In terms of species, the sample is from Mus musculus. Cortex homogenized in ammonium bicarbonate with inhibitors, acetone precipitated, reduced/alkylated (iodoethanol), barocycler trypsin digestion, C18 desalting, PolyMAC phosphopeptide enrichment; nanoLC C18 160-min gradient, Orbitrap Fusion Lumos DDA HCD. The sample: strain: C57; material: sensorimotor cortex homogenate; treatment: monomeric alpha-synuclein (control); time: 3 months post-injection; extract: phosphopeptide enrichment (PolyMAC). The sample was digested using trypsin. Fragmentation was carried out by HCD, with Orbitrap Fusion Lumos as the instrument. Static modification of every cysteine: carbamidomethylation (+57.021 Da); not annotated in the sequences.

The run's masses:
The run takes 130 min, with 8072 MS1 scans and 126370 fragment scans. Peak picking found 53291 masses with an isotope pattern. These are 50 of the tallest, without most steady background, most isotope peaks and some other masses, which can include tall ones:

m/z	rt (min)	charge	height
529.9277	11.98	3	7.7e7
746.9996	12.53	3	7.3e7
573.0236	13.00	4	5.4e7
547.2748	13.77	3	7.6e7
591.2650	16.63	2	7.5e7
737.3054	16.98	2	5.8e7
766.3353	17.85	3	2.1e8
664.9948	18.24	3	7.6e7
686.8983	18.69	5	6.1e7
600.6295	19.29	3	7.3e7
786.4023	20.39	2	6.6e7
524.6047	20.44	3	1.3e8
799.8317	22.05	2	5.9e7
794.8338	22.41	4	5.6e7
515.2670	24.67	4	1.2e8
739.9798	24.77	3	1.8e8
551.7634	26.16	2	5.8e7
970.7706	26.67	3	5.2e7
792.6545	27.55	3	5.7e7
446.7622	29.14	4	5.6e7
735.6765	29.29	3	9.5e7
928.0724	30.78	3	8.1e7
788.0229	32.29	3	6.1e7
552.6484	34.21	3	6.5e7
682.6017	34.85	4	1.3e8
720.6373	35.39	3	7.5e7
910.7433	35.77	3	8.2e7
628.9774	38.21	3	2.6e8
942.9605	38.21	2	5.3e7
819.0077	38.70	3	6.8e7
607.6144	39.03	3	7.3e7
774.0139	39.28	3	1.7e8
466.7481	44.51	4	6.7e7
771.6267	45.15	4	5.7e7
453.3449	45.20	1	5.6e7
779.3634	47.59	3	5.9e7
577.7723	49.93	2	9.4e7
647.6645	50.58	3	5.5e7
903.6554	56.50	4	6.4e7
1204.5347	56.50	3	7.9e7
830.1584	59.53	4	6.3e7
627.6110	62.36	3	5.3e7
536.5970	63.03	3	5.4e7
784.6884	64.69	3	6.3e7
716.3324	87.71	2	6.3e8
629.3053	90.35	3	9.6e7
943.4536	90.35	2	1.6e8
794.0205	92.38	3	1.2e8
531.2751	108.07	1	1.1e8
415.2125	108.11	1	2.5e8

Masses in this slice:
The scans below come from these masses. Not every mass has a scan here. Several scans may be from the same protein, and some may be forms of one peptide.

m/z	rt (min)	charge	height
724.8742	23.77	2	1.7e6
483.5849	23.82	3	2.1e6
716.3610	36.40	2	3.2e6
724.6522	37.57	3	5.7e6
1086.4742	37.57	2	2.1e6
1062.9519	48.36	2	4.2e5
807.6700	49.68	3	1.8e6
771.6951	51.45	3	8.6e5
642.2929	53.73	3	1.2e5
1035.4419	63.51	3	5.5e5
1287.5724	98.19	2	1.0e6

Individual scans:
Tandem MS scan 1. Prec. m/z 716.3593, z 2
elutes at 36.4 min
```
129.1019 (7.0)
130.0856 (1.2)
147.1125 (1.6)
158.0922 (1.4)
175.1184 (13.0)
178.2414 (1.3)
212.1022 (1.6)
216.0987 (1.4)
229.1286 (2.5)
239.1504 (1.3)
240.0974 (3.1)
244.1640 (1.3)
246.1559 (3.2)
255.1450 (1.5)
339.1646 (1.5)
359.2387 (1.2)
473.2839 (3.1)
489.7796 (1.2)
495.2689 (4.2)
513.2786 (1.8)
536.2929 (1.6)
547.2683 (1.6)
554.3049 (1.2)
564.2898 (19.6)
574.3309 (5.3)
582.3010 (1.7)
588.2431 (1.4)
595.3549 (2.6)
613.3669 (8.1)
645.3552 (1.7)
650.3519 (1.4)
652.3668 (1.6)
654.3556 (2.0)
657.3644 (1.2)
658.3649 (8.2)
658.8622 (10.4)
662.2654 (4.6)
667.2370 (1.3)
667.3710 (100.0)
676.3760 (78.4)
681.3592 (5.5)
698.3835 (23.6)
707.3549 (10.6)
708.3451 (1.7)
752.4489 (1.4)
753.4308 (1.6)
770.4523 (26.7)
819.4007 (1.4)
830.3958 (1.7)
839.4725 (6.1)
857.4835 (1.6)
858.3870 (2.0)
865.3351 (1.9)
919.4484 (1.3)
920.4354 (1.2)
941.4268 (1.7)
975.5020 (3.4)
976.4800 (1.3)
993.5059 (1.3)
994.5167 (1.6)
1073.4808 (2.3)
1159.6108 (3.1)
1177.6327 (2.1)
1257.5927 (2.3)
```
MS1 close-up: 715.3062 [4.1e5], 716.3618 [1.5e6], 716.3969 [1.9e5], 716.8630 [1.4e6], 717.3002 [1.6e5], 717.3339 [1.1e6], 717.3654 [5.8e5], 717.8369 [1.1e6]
Peak annotations: 175.12 -> y1 +R, 246.16 -> y2 +A, 359.24 -> y3 +I, 473.28 -> y4 +N, 574.33 -> y5 +T, 770.45 -> y7 +PV, 240.10 -> b2 +(-17.03)-QQ, 339.16 -> b3 +V, 495.27 -> b4 +R, 662.27 -> b5 +S(+79.97), 858.39 -> b7 +PV, 1073.48 -> b9 +TN, 1257.59 -> b11 +IA, 158.09 -> y1-NH3, 229.13 -> y2-NH3, 752.45 -> y7-H2O, 753.43 -> y7-NH3, 839.47 -> y8-H3PO4, 919.45 -> y8-H2O, 920.44 -> y8-NH3, 564.29 -> b5-H3PO4, 941.43 -> b8-H2O, 975.50 -> b9-H3PO4, 1159.61 -> b11-H3PO4, 212.10 -> a2, 830.40 -> a7, 667.37 -> p-H3PO4 2+, 707.35 -> p-H2O 2+, 216.10 -> TN internal
Top hit: (-17.03)-QQVRS(+79.97)PVTNIAR (secure, 99%)
From: AP-2 complex subunit mu (Ap2m1, P84091)

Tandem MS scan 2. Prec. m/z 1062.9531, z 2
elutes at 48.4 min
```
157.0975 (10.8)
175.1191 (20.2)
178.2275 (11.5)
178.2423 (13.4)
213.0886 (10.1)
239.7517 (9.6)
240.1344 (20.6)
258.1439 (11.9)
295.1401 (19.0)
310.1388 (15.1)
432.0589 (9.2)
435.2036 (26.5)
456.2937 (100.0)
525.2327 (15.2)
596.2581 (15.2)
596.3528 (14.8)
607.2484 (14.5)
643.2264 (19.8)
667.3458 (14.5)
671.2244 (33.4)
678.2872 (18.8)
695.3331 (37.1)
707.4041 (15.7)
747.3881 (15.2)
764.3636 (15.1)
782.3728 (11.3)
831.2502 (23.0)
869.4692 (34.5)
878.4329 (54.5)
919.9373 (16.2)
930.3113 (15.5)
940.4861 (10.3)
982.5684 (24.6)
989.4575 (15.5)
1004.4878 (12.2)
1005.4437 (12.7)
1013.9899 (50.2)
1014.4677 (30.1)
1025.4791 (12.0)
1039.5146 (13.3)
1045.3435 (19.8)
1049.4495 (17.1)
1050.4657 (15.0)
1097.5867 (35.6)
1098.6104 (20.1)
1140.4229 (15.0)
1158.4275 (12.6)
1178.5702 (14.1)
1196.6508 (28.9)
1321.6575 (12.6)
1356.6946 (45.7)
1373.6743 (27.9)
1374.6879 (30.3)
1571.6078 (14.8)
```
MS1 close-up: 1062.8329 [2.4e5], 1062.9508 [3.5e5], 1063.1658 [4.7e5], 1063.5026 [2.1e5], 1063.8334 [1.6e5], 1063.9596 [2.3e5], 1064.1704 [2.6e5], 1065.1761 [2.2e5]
Peak annotations: 175.12 -> y1 +R, 456.29 -> y4 +PLA, 1005.44 -> y18 2+, 671.22 -> b6, 831.25 -> b7 +C, 930.31 -> b8 +V, 1045.34 -> b9 +D, 1158.43 -> b10 +I, 596.35 -> y6-H3PO4, 869.47 -> y9-H3PO4, 982.57 -> y10-H3PO4, 1097.59 -> y11-H3PO4, 1196.65 -> y12-H3PO4, 1356.69 -> y13-H3PO4, 747.39 -> y14-H3PO4 2+, 1140.42 -> b10-H2O, 1571.61 -> b15-H3PO4, 643.23 -> a6, 157.10 -> VG internal
Top hit: DSSDEHCVDISSVGT(+79.97)PLAR (probable, 90%); DSSDEHCVDISS(+79.97)VGTPLAR (outside chance, 5%)
Localization is not certain.
From: Voltage-dependent R-type calcium channel subunit alpha-1E (Cacna1e, Q61290)

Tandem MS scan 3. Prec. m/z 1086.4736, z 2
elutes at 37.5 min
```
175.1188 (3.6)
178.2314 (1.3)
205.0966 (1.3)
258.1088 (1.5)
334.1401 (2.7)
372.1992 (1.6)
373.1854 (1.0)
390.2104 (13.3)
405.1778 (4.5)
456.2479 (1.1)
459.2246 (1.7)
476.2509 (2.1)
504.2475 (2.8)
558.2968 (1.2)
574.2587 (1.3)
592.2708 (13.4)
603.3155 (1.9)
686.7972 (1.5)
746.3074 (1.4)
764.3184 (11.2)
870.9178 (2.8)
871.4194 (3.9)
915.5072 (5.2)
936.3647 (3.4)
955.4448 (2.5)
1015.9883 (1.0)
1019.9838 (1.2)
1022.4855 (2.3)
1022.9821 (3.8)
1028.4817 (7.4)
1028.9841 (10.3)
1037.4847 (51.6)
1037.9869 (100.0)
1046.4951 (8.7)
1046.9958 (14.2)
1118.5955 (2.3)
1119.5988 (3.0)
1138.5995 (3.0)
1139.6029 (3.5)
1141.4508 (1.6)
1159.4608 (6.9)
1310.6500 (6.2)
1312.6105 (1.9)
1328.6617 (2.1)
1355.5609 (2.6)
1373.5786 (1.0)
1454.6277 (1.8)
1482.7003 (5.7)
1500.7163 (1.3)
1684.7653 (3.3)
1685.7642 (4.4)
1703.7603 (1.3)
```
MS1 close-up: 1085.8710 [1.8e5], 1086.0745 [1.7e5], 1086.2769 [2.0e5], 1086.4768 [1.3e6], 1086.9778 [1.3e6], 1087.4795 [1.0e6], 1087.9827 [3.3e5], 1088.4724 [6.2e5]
Peak annotations: 175.12 -> y1 +R, 390.21 -> y3 +QS, 592.27 -> y5 +SD, 764.32 -> y7 +GD, 936.36 -> y9 +GD, 205.10 -> b2 +FG, 334.14 -> b3 +E, 405.18 -> b4 +A, 504.25 -> b5 +V, 603.32 -> b6 +V, 915.51 -> b9 +VGR, 372.20 -> y3-H2O, 373.19 -> y3-NH3, 574.26 -> y5-H2O, 746.31 -> y7-H2O, 1159.46 -> y12-H3PO4, 686.80 -> y14-H3PO4 2+, 870.92 -> y18-H3PO4 2+, 1138.60 -> b12-H3PO4, 1310.65 -> b14-H3PO4, 1482.70 -> b16-H3PO4, 1684.77 -> b18-H3PO4, 476.25 -> a5, 1037.48 -> p-H3PO4 2+, 258.11 -> GEA internal, 871.42 -> y18-H3PO4 2+ isotope, 1037.99 -> p-H3PO4 2+ isotope, 1139.60 -> b12-H3PO4 isotope, 1685.76 -> b18-H3PO4 isotope
Top hit: FGEAVVVGRPGS(+79.97)GDGDSDQSR (secure, 99%)
From: Voltage-dependent R-type calcium channel subunit alpha-1E (Cacna1e, Q61290)

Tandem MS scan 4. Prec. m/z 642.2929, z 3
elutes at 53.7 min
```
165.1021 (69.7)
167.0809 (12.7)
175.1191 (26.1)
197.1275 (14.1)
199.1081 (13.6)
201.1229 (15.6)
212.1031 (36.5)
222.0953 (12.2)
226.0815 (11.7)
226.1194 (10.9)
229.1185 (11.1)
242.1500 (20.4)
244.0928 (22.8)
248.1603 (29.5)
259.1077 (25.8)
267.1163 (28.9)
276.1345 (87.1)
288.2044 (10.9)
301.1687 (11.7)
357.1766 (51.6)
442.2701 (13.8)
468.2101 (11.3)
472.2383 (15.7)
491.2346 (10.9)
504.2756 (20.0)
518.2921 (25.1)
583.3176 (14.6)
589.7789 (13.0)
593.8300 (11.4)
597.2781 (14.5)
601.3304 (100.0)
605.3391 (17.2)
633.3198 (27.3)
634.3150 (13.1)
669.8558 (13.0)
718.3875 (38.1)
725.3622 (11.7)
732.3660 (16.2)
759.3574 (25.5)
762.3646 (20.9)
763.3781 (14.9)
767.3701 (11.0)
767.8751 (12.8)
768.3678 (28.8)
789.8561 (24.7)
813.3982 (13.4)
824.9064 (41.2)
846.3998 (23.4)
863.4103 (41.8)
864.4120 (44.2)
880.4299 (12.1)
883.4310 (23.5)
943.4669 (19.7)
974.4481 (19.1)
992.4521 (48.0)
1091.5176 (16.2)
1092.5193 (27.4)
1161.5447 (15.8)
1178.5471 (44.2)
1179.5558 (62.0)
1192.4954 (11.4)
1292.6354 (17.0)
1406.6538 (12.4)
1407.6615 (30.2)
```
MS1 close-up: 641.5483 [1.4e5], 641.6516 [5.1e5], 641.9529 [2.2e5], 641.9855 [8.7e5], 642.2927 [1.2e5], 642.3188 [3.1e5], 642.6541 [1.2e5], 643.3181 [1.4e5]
Peak annotations: 175.12 -> y1 +R, 504.28 -> y4 +SIE, 601.33 -> y5 +P, 301.17 -> y5 2+, 732.37 -> y6 +M, 846.40 -> y7 +N, 943.47 -> y8 +P, 472.24 -> y8 2+, 1192.50 -> b11, 583.32 -> y5-H2O, 725.36 -> b7-H3PO4, 883.43 -> b9-H3PO4
Top hit: AKEVS(+79.97)PMSAPNMPSIER picked at isotope +1 (favoured, 80%)
From: Voltage-dependent R-type calcium channel subunit alpha-1E (Cacna1e, Q61290), if the peptide is right

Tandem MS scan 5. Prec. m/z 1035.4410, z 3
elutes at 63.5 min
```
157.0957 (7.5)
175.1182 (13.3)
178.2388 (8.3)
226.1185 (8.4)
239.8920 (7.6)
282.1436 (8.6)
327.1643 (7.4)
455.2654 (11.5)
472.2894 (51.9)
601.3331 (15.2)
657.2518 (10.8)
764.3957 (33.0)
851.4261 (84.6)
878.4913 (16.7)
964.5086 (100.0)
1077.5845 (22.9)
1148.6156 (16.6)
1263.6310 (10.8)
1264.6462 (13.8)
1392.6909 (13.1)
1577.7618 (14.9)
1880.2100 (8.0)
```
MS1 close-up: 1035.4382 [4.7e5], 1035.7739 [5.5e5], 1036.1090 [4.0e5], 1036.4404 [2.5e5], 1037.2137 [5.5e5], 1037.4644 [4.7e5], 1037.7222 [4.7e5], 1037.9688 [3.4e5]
Peak annotations: -
Top hit: none found

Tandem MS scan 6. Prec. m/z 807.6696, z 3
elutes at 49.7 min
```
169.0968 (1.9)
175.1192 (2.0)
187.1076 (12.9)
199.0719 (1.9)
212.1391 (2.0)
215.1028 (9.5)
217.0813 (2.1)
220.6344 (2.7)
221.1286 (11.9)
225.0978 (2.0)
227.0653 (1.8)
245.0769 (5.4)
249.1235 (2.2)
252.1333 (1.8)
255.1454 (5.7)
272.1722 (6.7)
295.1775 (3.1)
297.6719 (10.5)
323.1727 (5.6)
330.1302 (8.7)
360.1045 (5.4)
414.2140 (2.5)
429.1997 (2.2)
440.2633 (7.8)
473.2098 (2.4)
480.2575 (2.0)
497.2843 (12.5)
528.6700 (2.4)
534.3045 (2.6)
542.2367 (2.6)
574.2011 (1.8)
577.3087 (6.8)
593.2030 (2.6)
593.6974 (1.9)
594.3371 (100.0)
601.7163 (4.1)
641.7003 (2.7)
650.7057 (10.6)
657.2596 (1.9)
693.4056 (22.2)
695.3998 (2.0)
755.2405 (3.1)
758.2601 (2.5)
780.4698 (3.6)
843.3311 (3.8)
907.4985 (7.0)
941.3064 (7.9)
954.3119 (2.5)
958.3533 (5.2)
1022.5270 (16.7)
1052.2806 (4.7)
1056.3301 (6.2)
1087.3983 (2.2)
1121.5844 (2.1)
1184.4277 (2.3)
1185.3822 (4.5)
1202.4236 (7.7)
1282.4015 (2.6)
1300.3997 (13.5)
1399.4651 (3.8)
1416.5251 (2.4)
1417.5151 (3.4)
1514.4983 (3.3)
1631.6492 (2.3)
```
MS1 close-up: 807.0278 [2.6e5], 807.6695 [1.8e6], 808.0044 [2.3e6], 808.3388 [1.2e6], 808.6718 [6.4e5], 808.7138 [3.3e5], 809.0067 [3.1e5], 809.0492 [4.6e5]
Peak annotations: 175.12 -> y1 +R, 272.17 -> y2 +P, 440.26 -> y4 +PA, 220.63 -> y4 2+, 497.28 -> y5 +G, 594.34 -> y6 +P, 297.67 -> y6 2+, 693.41 -> y7 +V, 907.50 -> y9 +VD, 1022.53 -> y10 +D, 249.12 -> b2 +TF, 473.21 -> b4 +SH, 755.24 -> b6 +S(+79.97)D, 941.31 -> b8 +GE, 1056.33 -> b9 +D, 528.67 -> b9 2+, 1185.38 -> b10 +E, 1300.40 -> b11 +D, 650.71 -> b11 2+, 1399.47 -> b12 +V, 1514.50 -> b13 +D, 255.15 -> y2-NH3, 480.26 -> y5-NH3, 577.31 -> y6-NH3, 542.24 -> b5-H3PO4, 657.26 -> b6-H3PO4, 843.33 -> b8-H3PO4, 958.35 -> b9-H3PO4, 1087.40 -> b10-H3PO4, 1202.42 -> b11-H3PO4, 1282.40 -> b11-H2O, 601.72 -> b11-H3PO4 2+, 641.70 -> b11-H2O 2+, 1416.53 -> b13-H3PO4, 221.13 -> a2, 169.10 -> PA internal, 187.11 -> DV-CO internal, 215.10 -> DV internal, 217.08 -> ED-CO internal, 225.10 -> SH internal, 227.07 -> ED-H2O internal, 245.08 -> ED internal, 252.13 -> PGP internal, 323.17 -> PGPA internal, 330.13 -> DVD internal, 360.10 -> DED internal, 429.20 -> DVDV internal
Top hit: TFSHS(+79.97)DGEDEDVDVDVPGPAPR (favoured, 75%); TFS(+79.97)HSDGEDEDVDVDVPGPAPR (outside chance, 20%)
Localization is not certain.
From: High affinity cAMP-specific and IBMX-insensitive 3',5'-cyclic phosphodiesterase 8A (Pde8a, O88502)

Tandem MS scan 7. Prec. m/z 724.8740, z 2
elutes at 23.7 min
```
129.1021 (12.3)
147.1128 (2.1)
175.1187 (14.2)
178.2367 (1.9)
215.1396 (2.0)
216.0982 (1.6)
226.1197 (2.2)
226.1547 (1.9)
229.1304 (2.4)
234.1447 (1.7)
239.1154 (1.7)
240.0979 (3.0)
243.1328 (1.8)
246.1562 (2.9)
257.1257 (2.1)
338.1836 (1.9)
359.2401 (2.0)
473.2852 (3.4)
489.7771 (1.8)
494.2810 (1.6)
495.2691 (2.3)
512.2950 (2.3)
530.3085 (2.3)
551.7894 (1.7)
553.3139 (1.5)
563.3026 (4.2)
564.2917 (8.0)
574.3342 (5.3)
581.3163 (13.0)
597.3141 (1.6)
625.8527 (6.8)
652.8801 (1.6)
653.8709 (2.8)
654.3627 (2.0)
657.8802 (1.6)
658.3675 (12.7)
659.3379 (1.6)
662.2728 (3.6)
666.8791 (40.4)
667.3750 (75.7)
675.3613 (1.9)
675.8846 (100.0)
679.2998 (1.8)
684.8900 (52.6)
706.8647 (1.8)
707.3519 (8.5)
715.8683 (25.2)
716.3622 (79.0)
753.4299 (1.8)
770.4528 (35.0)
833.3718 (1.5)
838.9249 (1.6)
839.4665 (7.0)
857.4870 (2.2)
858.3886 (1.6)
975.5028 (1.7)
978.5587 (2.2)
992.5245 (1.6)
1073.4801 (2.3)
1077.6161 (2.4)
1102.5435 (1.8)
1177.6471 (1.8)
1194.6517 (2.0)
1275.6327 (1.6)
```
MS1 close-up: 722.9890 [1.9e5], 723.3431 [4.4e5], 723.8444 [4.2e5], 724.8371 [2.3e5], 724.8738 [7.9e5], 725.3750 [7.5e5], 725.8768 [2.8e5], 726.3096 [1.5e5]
Relative to scan 1, this peptide measures about 17.03 Da heavier. Recurring here: scan 1's y1, y2, y3, y4, y5 and y7. Shifted by that mass: scan 1's b2 to 257.13, b4 to 512.30, b5 to 679.30.
Peak annotations: 175.12 -> y1 +R, 246.16 -> y2 +A, 359.24 -> y3 +I, 473.29 -> y4 +N, 574.33 -> y5 +T, 770.45 -> y7 +PV, 257.13 -> b2 +QQ, 512.30 -> b4 +VR, 679.30 -> b5 +S(+79.97), 753.43 -> y7-NH3, 839.47 -> y8-H3PO4, 239.12 -> b2-H2O, 240.10 -> b2-NH3, 338.18 -> b3-H2O, 494.28 -> b4-H2O, 495.27 -> b4-NH3, 581.32 -> b5-H3PO4, 662.27 -> b5-NH3, 858.39 -> b7-NH3, 992.52 -> b9-H3PO4, 1073.48 -> b9-NH3, 553.31 -> b10-H3PO4 2+, 229.13 -> a2, 675.88 -> p-H3PO4 2+, 715.87 -> p-H2O 2+, 716.36 -> p-NH3 2+, 216.10 -> TN internal
Top hit: QQVRS(+79.97)PVTNIAR (secure, 99%)
From: AP-2 complex subunit mu (Ap2m1, P84091)

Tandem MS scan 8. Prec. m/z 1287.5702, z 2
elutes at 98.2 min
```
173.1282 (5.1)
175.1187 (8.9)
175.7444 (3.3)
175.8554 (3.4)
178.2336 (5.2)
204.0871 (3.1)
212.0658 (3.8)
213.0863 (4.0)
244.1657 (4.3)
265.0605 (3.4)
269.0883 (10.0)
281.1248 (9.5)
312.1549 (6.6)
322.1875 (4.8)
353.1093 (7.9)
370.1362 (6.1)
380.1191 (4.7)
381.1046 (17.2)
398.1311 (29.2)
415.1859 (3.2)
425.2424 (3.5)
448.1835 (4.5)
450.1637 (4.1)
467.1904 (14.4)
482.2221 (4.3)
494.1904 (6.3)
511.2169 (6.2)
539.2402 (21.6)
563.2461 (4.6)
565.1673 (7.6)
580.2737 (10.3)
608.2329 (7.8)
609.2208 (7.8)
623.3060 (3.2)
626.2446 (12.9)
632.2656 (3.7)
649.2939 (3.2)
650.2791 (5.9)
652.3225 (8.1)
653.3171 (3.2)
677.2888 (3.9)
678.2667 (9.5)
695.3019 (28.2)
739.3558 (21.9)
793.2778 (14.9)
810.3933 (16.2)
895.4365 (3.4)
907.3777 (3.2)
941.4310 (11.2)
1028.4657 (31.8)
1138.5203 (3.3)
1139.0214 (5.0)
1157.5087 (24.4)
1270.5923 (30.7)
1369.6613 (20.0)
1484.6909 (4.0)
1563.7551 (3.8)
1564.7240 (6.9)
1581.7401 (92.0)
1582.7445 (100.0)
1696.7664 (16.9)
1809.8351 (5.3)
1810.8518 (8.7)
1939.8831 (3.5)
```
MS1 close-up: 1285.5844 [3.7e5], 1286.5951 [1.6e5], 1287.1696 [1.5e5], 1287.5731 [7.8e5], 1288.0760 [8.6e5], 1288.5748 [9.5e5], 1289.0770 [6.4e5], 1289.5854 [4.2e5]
Peak annotations: 175.12 -> y1 +R, 322.19 -> y2 +F, 482.22 -> y3 +C, 539.24 -> y4 +G, 652.32 -> y5 +L, 739.36 -> y6 +S, 810.39 -> y7 +A, 941.43 -> y8 +M, 1028.47 -> y9 +S, 1157.51 -> y10 +E, 1270.59 -> y11 +L, 1369.66 -> y12 +V, 1484.69 -> y13 +D, 1581.74 -> y14 +P, 1696.77 -> y15 +D, 1564.72 -> y14-NH3, 1138.52 -> y21-H3PO4 2+, 173.13 -> a2, 213.09 -> DP internal, 265.06 -> PS(+79.97) internal, 312.15 -> PDV internal, 415.19 -> GELD internal, 425.24 -> PDVL internal, 565.17 -> PS(+79.97)NGE internal, 1139.02 -> y21-H3PO4 2+ isotope, 1582.74 -> y14 isotope
Top hit: SLPS(+79.97)NGELDPDVLESMASLGCFR (favoured, 80%); S(+79.97)LPSNGELDPDVLESMASLGCFR (outside chance, 20%)
Localization is not certain.
From: Serine/threonine-protein kinase BRSK1 (Brsk1, Q5RJI5)

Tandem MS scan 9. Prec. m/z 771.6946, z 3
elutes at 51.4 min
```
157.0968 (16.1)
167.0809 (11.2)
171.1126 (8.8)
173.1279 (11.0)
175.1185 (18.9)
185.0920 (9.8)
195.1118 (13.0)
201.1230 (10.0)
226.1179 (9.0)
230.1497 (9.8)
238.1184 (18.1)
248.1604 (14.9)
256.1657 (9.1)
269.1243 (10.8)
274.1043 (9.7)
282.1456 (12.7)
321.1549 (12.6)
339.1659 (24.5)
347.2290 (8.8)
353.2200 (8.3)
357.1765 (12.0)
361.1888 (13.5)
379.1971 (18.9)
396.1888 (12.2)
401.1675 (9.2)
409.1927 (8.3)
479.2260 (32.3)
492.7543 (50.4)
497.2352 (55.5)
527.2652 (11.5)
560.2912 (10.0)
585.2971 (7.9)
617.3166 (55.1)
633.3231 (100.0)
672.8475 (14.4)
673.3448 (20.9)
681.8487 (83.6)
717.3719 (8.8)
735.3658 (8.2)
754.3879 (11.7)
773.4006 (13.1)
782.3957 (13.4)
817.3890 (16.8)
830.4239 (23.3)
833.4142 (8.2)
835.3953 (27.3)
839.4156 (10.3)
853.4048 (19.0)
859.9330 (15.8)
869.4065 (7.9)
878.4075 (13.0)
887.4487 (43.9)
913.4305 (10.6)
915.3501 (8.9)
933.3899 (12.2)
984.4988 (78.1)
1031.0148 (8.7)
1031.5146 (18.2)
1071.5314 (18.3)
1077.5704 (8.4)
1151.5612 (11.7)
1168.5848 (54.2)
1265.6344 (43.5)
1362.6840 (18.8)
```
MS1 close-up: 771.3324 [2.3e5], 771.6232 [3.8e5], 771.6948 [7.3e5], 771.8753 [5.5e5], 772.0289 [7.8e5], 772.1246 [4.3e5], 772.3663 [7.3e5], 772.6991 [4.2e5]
Peak annotations: 175.12 -> y1 +R, 560.29 -> y5, 617.32 -> y6 +G, 773.40 -> y8 +GV, 830.42 -> y9 +G, 887.45 -> y10 +G, 984.50 -> y11 +P, 492.75 -> y11 2+, 1071.53 -> y12 +S, 1168.58 -> y13 +P, 1265.63 -> y14 +P, 633.32 -> y14 2+, 1362.68 -> y15 +P, 681.85 -> y15 2+, 859.93 -> y19 2+, 357.18 -> b4, 527.27 -> y12-H2O 2+, 1151.56 -> y13-NH3, 672.85 -> y15-H2O 2+, 238.12 -> b3-H2O, 339.17 -> b4-H2O, 396.19 -> b5-H2O, 497.24 -> b6-H3PO4, 853.40 -> b10-H3PO4, 157.10 -> GV internal, 167.08 -> SP-H2O internal, 185.09 -> SP internal, 195.11 -> PP internal, 269.12 -> PGGG internal, 282.15 -> PPS internal, 379.20 -> PPPS internal, 673.34 -> y15-H2O 2+ isotope
Top hit: ASPTGT(+79.97)PGTTPPPSPGGGVGGAAWR (favoured, 65%); AS(+79.97)PTGTPGTTPPPSPGGGVGGAAWR (outside chance, 30%)
Localization is not certain.
From: Serine/threonine-protein kinase BRSK1 (Brsk1, Q5RJI5)

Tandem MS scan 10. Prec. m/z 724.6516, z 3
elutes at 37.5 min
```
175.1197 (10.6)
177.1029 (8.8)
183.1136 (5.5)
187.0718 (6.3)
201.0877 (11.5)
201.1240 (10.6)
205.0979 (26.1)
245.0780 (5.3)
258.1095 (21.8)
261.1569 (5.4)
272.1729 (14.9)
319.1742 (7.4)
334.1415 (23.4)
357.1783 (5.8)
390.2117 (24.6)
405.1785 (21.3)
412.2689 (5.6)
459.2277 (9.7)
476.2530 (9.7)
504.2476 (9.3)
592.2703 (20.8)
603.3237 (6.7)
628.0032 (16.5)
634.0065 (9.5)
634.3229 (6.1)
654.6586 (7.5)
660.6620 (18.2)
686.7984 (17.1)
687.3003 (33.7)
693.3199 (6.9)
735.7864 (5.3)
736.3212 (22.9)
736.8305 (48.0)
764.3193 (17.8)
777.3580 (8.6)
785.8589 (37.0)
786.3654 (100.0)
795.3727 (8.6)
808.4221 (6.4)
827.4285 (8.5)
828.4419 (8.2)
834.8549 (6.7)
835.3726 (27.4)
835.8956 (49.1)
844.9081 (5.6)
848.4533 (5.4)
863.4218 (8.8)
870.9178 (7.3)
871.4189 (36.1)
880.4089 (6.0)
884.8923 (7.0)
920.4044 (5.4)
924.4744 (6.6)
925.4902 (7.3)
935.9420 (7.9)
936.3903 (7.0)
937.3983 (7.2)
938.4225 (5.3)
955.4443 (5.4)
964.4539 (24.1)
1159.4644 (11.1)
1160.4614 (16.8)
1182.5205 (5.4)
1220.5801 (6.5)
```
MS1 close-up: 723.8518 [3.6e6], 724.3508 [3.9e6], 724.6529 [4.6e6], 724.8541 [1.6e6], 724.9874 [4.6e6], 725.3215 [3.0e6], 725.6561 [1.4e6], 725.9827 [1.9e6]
Same neutral mass as scan 3, in a different charge state and at about the same time. Shared peaks include that scan's b2, b3, b4, b5, y1, y3, y5 and y7.
Peak annotations: 175.12 -> y1 +R, 390.21 -> y3 +QS, 592.27 -> y5 +SD, 764.32 -> y7 +GD, 735.79 -> y14 2+, 834.85 -> y16 2+ +VV, 205.10 -> b2 +FG, 334.14 -> b3 +E, 405.18 -> b4 +A, 504.25 -> b5 +V, 1159.46 -> y12-H3PO4, 686.80 -> y14-H3PO4 2+, 870.92 -> y18-H3PO4 2+, 177.10 -> a2, 476.25 -> a5, 258.11 -> GEA internal, 357.18 -> GEAV internal, 412.27 -> VVGR internal
Top hit: FGEAVVVGRPGS(+79.97)GDGDSDQSR (secure, 99%)
From: Voltage-dependent R-type calcium channel subunit alpha-1E (Cacna1e, Q61290)

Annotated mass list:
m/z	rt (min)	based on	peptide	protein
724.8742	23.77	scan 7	QQVRS(+79.97)PVTNIAR	Ap2m1
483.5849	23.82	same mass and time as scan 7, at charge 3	QQVRS(+79.97)PVTNIAR	Ap2m1
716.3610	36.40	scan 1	(-17.03)-QQVRS(+79.97)PVTNIAR	Ap2m1
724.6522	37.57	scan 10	FGEAVVVGRPGS(+79.97)GDGDSDQSR	Cacna1e
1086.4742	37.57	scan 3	FGEAVVVGRPGS(+79.97)GDGDSDQSR	Cacna1e
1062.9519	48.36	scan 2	DSSDEHCVDISSVGT(+79.97)PLAR (site uncertain)	Cacna1e
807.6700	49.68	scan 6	TFSHS(+79.97)DGEDEDVDVDVPGPAPR (site uncertain)	Pde8a
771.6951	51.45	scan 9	ASPTGT(+79.97)PGTTPPPSPGGGVGGAAWR (site uncertain)	Brsk1
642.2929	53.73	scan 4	AKEVS(+79.97)PMSAPNMPSIER picked at isotope +1 (uncertain)	Cacna1e, if the peptide is right
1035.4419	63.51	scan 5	unlabelled	-
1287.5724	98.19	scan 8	SLPS(+79.97)NGELDPDVLESMASLGCFR (site uncertain)	Brsk1

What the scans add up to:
- Scans 2, 3 and 10: 2 peptides of Voltage-dependent R-type calcium channel subunit alpha-1E (Cacna1e, Q61290). These scans cover residues 4-24 and 427-445 of its 2272 residues. Scan 4 may belong here too.
- Scans 8 and 9: 2 peptides of Serine/threonine-protein kinase BRSK1 (Brsk1, Q5RJI5). These scans cover residues 308-330 and 526-550 of its 778 residues.